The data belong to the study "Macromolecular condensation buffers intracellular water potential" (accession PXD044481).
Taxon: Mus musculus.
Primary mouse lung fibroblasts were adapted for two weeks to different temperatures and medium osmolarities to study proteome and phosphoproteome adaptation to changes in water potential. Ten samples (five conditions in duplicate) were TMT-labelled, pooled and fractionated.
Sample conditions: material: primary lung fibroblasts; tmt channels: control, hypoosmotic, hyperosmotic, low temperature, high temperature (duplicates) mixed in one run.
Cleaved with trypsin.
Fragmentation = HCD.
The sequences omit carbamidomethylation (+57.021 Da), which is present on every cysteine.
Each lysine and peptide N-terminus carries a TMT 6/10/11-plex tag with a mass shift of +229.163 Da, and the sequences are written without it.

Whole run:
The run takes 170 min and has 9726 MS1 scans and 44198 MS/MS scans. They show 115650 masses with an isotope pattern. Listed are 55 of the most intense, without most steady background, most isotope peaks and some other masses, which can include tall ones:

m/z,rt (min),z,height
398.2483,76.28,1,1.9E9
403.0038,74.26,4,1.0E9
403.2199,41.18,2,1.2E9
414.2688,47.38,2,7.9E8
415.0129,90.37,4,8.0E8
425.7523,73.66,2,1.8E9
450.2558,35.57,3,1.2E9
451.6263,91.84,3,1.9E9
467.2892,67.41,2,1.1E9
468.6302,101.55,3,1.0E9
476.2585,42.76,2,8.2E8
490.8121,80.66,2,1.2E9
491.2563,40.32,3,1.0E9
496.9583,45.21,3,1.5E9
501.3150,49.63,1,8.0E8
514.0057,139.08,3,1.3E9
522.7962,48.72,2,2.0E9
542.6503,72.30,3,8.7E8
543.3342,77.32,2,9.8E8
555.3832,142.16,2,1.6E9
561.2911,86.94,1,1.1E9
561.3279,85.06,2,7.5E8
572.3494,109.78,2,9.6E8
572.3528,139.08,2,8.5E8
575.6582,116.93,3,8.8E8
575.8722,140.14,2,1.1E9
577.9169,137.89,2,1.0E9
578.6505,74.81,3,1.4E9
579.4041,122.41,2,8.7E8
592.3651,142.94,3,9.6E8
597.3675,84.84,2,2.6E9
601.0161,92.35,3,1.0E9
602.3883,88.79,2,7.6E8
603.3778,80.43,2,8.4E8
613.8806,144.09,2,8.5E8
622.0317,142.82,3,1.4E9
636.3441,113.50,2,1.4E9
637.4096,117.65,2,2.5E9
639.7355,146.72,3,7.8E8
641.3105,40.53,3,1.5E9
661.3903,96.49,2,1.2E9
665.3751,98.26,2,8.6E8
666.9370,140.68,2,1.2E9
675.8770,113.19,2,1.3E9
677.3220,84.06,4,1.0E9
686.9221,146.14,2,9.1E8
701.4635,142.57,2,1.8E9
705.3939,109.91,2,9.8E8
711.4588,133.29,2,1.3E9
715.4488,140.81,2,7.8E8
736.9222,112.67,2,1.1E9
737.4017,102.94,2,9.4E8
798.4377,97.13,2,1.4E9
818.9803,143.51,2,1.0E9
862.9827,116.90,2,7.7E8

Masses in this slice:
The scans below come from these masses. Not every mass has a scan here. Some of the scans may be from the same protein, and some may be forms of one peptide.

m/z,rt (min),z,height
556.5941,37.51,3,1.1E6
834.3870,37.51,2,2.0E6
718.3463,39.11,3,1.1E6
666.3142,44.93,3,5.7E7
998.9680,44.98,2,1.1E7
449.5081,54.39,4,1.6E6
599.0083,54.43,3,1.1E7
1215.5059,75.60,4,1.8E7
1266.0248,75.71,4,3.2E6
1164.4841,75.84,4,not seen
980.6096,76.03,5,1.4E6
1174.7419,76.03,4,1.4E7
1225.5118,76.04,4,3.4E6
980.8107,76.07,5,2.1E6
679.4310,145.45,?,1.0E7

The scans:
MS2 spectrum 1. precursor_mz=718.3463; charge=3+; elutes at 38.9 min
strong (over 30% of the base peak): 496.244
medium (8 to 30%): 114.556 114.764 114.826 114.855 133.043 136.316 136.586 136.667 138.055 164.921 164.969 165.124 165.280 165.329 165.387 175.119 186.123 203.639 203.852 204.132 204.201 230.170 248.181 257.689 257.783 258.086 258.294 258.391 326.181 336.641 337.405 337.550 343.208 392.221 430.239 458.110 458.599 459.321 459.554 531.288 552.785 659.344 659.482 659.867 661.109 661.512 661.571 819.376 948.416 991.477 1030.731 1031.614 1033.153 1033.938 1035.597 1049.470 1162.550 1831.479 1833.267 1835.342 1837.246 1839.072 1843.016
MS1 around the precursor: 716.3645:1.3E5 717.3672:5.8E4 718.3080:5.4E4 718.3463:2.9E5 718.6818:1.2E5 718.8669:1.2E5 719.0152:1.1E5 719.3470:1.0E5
Proposed sequence: RTTCQDITECQTSPAR 0.99
From: Fibulin-2 (Fbln2, P37889)
Fragment matches:
y1 175.119
y3 343.208
y4 430.239
y5 531.288
y6 659.344
y7 819.376
y8 948.416
y9 1049.470
y10 1162.550
b6 991.477
b6 2+ 496.244
b7 2+ 552.785
y3-NH3 326.181
a2 459.321
C(cam) immonium 133.043
intact tag 230.170

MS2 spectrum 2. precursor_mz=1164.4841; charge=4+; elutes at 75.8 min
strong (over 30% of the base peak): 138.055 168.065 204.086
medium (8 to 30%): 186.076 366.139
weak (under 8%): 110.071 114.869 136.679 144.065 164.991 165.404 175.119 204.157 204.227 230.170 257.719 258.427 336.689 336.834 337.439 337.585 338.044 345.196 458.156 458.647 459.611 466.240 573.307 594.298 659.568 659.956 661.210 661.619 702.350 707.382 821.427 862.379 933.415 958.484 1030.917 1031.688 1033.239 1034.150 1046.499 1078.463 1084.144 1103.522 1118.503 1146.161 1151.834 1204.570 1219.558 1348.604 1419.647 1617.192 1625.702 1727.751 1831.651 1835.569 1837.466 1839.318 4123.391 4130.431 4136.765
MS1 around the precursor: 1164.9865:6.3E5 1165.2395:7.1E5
Proposed sequence: DLDECALGTHNCSEAETCHNIQGSFR, glycosylated (about 1403 Da of glycan, composition uncertain), taking the precursor as the M+1 isotope peak 0.90
From: Fibulin-2 (Fbln2, P37889)
Fragment matches:
y1 175.119
y4 466.240
y5 594.298
y6 707.382
y7 821.427
y8 958.484
y10 1219.558
y11 1348.604
y12 1419.647
b1 345.196
b3 573.307
b4 702.350
b5 862.379
b6 933.415
b7 1046.499
b8 1103.522
b9 1204.570
HexNAc fragment oxonium 138.055
HexNAc fragment oxonium 144.065
HexNAc-2H2O oxonium 168.065
HexNAc-H2O oxonium 186.076
HexNAc oxonium 204.086
HexHexNAc oxonium 366.139
Y0 3+ 1084.144
Y1 3+ 1151.834
Y0 2+ 1625.702
H immonium 110.071
intact tag 230.170

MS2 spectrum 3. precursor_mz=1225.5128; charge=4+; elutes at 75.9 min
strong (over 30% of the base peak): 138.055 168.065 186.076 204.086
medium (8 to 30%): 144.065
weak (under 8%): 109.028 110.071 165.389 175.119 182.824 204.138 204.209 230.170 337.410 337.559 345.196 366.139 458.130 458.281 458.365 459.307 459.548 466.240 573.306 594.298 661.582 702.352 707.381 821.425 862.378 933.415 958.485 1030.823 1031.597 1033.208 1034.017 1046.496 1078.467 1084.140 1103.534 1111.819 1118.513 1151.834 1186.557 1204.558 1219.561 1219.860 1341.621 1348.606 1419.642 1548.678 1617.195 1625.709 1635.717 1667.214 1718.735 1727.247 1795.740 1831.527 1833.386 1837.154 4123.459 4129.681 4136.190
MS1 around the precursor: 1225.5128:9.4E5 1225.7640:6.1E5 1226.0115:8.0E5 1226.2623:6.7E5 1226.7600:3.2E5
Proposed sequence: DLDECALGTHNCSEAETCHNIQGSFR carrying about 1648 Da of N-glycan of unsettled composition, taking the precursor as the M+1 isotope peak 0.90
From: Fibulin-2 (Fbln2, P37889)
Fragment matches:
y1 175.119
y4 466.240
y5 594.298
y6 707.381
y7 821.425
y8 958.485
y9 1118.513
y10 1219.561
y11 1348.606
y12 1419.642
y13 1548.678
y14 1635.717
y15 1795.740
b1 345.196
b2 458.281
b3 573.306
b4 702.352
b5 862.378
b6 933.415
b7 1046.496
b9 1204.558
b10 1341.621
b9-H2O 1186.557
HexNAc fragment oxonium 138.055
HexNAc fragment oxonium 144.065
HexNAc-2H2O oxonium 168.065
HexNAc-H2O oxonium 186.076
HexNAc oxonium 204.086
HexHexNAc oxonium 366.139
Y0 3+ 1084.140
Y1 3+ 1151.834
Y0 2+ 1625.709
Y1 2+ 1727.247
H immonium 110.071
intact tag 230.170

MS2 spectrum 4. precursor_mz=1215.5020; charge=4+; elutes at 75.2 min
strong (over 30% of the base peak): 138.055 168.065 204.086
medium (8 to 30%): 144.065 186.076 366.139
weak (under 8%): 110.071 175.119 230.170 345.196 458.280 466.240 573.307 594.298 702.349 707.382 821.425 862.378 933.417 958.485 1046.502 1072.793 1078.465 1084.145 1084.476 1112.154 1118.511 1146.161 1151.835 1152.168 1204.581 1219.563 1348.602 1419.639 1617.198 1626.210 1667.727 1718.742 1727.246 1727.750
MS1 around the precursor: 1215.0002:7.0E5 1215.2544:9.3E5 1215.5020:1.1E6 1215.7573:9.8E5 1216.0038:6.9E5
Proposed sequence: DLDECALGTHNCSEAETCHNIQGSFR plus an N-glycan near 1607 Da; its composition is open, taking the precursor as the M+2 isotope peak 0.90
From: Fibulin-2 (Fbln2, P37889)
Fragment matches:
y1 175.119
y4 466.240
y5 594.298
y6 707.382
y7 821.425
y8 958.485
y9 1118.511
y10 1219.563
y11 1348.602
y12 1419.639
b1 345.196
b2 458.280
b3 573.307
b4 702.349
b5 862.378
b6 933.417
b7 1046.502
HexNAc fragment oxonium 138.055
HexNAc fragment oxonium 144.065
HexNAc-2H2O oxonium 168.065
HexNAc-H2O oxonium 186.076
HexNAc oxonium 204.086
HexHexNAc oxonium 366.139
Y0 3+ 1084.145
Y1 3+ 1151.835
Y1 2+ 1727.246
H immonium 110.071
intact tag 230.170
Y0 3+ M+1 1084.476
Y1 3+ M+1 1152.168
Y1 2+ M+1 1727.750

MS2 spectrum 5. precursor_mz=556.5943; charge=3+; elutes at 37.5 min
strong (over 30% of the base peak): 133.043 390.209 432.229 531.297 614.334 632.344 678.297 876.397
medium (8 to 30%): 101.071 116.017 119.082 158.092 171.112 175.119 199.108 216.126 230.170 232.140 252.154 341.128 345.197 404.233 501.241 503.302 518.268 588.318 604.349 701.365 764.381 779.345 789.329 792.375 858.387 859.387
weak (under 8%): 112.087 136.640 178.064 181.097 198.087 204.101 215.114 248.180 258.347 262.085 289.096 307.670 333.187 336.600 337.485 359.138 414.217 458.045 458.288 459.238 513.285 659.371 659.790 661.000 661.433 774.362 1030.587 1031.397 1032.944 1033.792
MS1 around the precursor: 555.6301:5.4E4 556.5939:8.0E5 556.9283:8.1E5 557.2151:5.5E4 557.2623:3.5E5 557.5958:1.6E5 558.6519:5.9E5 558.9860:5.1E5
Proposed sequence: DSVTCPTCQGTGR 0.99
From: Transmembrane protein 106B (Tmem106b, Q80X71)
Fragment matches:
y1 175.119
y2 232.140
y3 333.187
y4 390.209
y5 518.268
y6 678.297
y7 779.345
y8 876.397
b1 345.197
b2 432.229
b3 531.297
b4 632.344
b5 792.375
y1-NH3 158.092
y2-NH3 215.114
y5-NH3 501.241
y8-H2O 858.387
b2-H2O 414.217
b3-H2O 513.285
b4-H2O 614.334
b5-H2O 774.362
a2 404.233
a3 503.302
a4 604.349
a5 764.381
PT-CO internal 171.112
PT-H2O internal 181.097
PT internal 199.108
TC internal 262.085
CQ internal 289.096
TCP-H2O internal 341.128
TCP internal 359.138
Q immonium 101.071
R-NH3 immonium 112.087
C(cam) immonium 133.043
intact tag 230.170
y8-H2O M+1 859.387

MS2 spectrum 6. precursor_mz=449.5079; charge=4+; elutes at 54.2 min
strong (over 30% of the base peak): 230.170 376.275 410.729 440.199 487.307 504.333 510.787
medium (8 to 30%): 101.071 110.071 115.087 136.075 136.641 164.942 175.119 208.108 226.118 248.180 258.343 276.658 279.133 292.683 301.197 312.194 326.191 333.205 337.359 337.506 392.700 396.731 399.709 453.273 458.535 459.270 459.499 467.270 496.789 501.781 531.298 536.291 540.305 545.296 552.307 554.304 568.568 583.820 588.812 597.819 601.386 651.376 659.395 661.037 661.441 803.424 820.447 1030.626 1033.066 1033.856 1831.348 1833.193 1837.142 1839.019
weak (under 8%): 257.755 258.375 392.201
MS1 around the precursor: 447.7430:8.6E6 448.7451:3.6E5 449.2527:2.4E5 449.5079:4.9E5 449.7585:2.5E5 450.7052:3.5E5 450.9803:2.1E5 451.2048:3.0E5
Proposed sequence: RYPSSISSSPQK 0.99
From: Ubiquitin-associated protein 2-like (Ubap2l, Q80X50)
Fragment matches:
y1 376.275
y2 504.333
y3 601.386
y3 2+ 301.197
b5 820.447
b5 2+ 410.729
b6 2+ 467.270
b7 2+ 510.787
b8 2+ 554.304
b9 2+ 597.819
y2-NH3 487.307
y3-NH3 2+ 292.683
b5-NH3 803.424
b7-H2O 2+ 501.781
b8-H2O 2+ 545.296
b9-H2O 2+ 588.812
Q immonium 101.071
Y immonium 136.075
intact tag 230.170

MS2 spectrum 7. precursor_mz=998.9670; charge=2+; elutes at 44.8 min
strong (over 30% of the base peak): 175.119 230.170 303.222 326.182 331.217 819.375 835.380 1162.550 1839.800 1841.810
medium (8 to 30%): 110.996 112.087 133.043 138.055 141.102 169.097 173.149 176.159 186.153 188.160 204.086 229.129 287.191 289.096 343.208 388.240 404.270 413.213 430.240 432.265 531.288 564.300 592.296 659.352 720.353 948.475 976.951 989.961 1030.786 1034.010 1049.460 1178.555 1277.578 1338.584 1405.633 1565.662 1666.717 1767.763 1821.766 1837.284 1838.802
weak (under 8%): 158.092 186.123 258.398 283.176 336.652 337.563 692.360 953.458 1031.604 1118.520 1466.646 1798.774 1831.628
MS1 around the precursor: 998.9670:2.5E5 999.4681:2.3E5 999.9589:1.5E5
Relative to scan 1, this peptide measures about 156.10 Da lighter. Recurring here: that scan's y1, y3, y4, y5, y6, y7, y9 and y10. Shifted by that mass: that scan's b6 to 835.380 (b5 here).
Proposed sequence: TTCQDITECQTSPAR 0.99
From: Fibulin-2 (Fbln2, P37889)
Fragment matches:
y1 175.119
y3 343.208
y4 430.240
y5 531.288
y6 659.352
y7 819.375
y9 1049.460
y10 1162.550
y11 1277.578
y12 1405.633
y13 1565.662
y14 1666.717
b1 331.217
b2 432.265
b3 592.296
b4 720.353
b5 835.380
b8 1178.555
b9 1338.584
b10 1466.646
y1-NH3 158.092
y2-NH3 229.129
y3-NH3 326.182
y4-NH3 413.213
a1 303.222
a2 404.270
a3 564.300
a4 692.360
prec-H2O 2+ 989.961
PA-CO internal 141.102
PA internal 169.097
CQ internal 289.096
R-NH3 immonium 112.087
C(cam) immonium 133.043
intact tag 230.170

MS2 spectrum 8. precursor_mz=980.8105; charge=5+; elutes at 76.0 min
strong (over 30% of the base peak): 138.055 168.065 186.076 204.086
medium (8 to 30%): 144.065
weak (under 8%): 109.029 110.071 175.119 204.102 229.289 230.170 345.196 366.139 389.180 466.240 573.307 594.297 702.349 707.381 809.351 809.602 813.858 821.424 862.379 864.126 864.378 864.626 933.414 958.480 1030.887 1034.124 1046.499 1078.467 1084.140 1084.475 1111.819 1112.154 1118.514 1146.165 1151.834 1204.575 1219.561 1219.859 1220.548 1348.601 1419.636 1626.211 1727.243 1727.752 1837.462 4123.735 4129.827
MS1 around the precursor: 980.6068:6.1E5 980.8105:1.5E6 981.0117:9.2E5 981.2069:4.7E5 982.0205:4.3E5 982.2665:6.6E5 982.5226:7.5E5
Proposed sequence: DLDECALGTHNCSEAETCHNIQGSFR, glycosylated (about 1648 Da of glycan, composition uncertain), taking the precursor as the M+2 isotope peak 0.90
From: Fibulin-2 (Fbln2, P37889)
Fragment matches:
y1 175.119
y4 466.240
y5 594.297
y6 707.381
y7 821.424
y8 958.480
y9 1118.514
y10 1219.561
y11 1348.601
y12 1419.636
b1 345.196
b3 573.307
b4 702.349
b5 862.379
b6 933.414
b7 1046.499
b9 1204.575
y14-H2O 2+ 809.351
HexNAc fragment oxonium 138.055
HexNAc fragment oxonium 144.065
HexNAc-2H2O oxonium 168.065
HexNAc-H2O oxonium 186.076
HexNAc oxonium 204.086
HexHexNAc oxonium 366.139
Y1 4+ 864.126
Y0 3+ 1084.140
Y1 3+ 1151.834
Y1 2+ 1727.243
H immonium 110.071
intact tag 230.170
Y1 4+ M+1 864.378
Y1 4+ M+2 864.626
Y0 3+ M+1 1084.475
Y1 2+ M+1 1727.752

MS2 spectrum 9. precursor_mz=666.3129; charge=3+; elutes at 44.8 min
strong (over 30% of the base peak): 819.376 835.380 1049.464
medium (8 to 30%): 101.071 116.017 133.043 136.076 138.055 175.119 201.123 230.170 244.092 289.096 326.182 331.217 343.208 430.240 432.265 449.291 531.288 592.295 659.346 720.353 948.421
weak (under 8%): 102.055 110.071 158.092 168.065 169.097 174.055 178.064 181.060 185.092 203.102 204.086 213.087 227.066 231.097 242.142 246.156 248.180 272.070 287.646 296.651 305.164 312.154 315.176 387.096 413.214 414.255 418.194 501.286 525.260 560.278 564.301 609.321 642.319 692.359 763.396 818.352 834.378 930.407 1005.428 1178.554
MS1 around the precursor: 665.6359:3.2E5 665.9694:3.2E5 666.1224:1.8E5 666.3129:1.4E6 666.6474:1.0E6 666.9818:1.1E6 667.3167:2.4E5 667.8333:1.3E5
Same neutral mass as scan 7, at another charge and at about the same time. Shared peaks include that scan's b8, y1, y3, y4, y5, y6, y7 and y9.
Proposed sequence: TTCQDITECQTSPAR 0.99
From: Fibulin-2 (Fbln2, P37889)
Fragment matches:
y1 175.119
y2 246.156
y3 343.208
y4 430.240
y5 531.288
y6 659.346
y7 819.376
y8 948.421
y9 1049.464
b1 331.217
b2 432.265
b3 592.295
b4 720.353
b5 835.380
b8 1178.554
y1-NH3 158.092
y3-NH3 326.182
y4-NH3 413.214
y6-NH3 642.319
y8-H2O 930.407
b2-H2O 414.255
b5-NH3 818.352
a3 564.301
a4 692.359
PA internal 169.097
SP internal 185.092
TE-CO internal 203.102
TE-H2O internal 213.087
TE internal 231.097
QD internal 244.092
CQ internal 289.096
Q immonium 101.071
E immonium 102.055
C(cam) immonium 133.043
intact tag 230.170

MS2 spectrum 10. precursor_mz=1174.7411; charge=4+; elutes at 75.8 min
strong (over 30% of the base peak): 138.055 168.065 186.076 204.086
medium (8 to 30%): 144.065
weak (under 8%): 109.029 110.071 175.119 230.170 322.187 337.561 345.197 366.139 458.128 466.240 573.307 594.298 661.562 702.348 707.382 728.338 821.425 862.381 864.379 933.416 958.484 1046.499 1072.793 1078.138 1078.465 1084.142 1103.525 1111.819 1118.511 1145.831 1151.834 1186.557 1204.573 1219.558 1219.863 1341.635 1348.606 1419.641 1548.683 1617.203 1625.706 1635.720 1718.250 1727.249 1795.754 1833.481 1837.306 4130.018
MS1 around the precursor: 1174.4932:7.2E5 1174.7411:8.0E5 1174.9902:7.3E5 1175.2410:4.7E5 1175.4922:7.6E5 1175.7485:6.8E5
Proposed sequence: DLDECALGTHNCSEAETCHNIQGSFR plus an N-glycan near 1445 Da; its composition is open, taking the precursor as the M+1 isotope peak 0.90
From: Fibulin-2 (Fbln2, P37889)
Fragment matches:
y1 175.119
y2 322.187
y4 466.240
y5 594.298
y6 707.382
y7 821.425
y8 958.484
y9 1118.511
y10 1219.558
y11 1348.606
y12 1419.641
y13 1548.683
y14 1635.720
y15 1795.754
b1 345.197
b3 573.307
b4 702.348
b5 862.381
b6 933.416
b7 1046.499
b8 1103.525
b9 1204.573
b10 1341.635
b11 2+ 728.338
b9-H2O 1186.557
HexNAc fragment oxonium 138.055
HexNAc fragment oxonium 144.065
HexNAc-2H2O oxonium 168.065
HexNAc-H2O oxonium 186.076
HexNAc oxonium 204.086
HexHexNAc oxonium 366.139
Y0 3+ 1084.142
Y1 3+ 1151.834
Y0 2+ 1625.706
Y1 2+ 1727.249
H immonium 110.071
intact tag 230.170

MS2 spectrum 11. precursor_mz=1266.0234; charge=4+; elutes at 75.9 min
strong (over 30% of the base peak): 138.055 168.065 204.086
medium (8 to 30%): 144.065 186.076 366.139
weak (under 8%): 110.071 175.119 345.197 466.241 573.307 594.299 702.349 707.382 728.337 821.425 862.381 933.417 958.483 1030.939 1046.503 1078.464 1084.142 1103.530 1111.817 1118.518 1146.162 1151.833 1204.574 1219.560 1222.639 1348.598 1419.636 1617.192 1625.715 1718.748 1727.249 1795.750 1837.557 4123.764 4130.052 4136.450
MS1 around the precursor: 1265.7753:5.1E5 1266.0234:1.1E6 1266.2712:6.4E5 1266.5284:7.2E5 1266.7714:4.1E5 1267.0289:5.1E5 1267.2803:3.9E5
Proposed sequence: DLDECALGTHNCSEAETCHNIQGSFR carrying about 1810 Da of N-glycan of unsettled composition, taking the precursor as the M+1 isotope peak 0.90
From: Fibulin-2 (Fbln2, P37889)
Fragment matches:
y1 175.119
y4 466.241
y5 594.299
y6 707.382
y7 821.425
y8 958.483
y9 1118.518
y10 1219.560
y11 1348.598
y12 1419.636
y15 1795.750
b1 345.197
b3 573.307
b4 702.349
b5 862.381
b6 933.417
b7 1046.503
b8 1103.530
b9 1204.574
b11 2+ 728.337
HexNAc fragment oxonium 138.055
HexNAc fragment oxonium 144.065
HexNAc-2H2O oxonium 168.065
HexNAc-H2O oxonium 186.076
HexNAc oxonium 204.086
HexHexNAc oxonium 366.139
Y0 3+ 1084.142
Y1 3+ 1151.833
Y0 2+ 1625.715
Y1 2+ 1727.249
H immonium 110.071

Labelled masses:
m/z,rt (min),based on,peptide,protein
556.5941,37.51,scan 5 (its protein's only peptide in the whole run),DSVTCPTCQGTGR,Tmem106b (rests on one peptide)
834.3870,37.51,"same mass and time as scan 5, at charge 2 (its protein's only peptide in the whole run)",DSVTCPTCQGTGR,Tmem106b (rests on one peptide)
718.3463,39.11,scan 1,RTTCQDITECQTSPAR,Fbln2
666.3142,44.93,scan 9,TTCQDITECQTSPAR,Fbln2
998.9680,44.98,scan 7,TTCQDITECQTSPAR,Fbln2
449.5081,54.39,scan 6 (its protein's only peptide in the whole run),RYPSSISSSPQK,Ubap2l (rests on one peptide)
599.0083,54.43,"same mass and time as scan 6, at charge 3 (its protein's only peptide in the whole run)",RYPSSISSSPQK,Ubap2l (rests on one peptide)
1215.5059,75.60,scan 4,"DLDECALGTHNCSEAETCHNIQGSFR, glycosylated (about 1607 Da of glycan, composition uncertain), taking the precursor as the M+2 isotope peak",Fbln2
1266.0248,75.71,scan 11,"DLDECALGTHNCSEAETCHNIQGSFR with an N-glycan of about 1810 Da, composition not settled, taking the precursor as the M+1 isotope peak",Fbln2
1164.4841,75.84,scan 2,"DLDECALGTHNCSEAETCHNIQGSFR carrying about 1403 Da of N-glycan of unsettled composition, taking the precursor as the M+1 isotope peak",Fbln2
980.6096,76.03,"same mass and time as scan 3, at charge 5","DLDECALGTHNCSEAETCHNIQGSFR plus an N-glycan near 1648 Da; its composition is open, taking the precursor as the M+1 isotope peak",Fbln2
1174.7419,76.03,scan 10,"DLDECALGTHNCSEAETCHNIQGSFR, glycosylated (about 1445 Da of glycan, composition uncertain), taking the precursor as the M+1 isotope peak",Fbln2
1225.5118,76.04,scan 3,"DLDECALGTHNCSEAETCHNIQGSFR, glycosylated (about 1648 Da of glycan, composition uncertain), taking the precursor as the M+1 isotope peak",Fbln2
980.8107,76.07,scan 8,"DLDECALGTHNCSEAETCHNIQGSFR carrying about 1648 Da of N-glycan of unsettled composition, taking the precursor as the M+2 isotope peak",Fbln2
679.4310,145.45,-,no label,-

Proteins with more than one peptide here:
- Scans 1, 2, 3, 4, 7, 8, 9, 10 and 11: 3 peptides of Fibulin-2 (Fbln2, P37889). These scans cover residues 1062-1087 and 1107-1122 of its 1221 residues.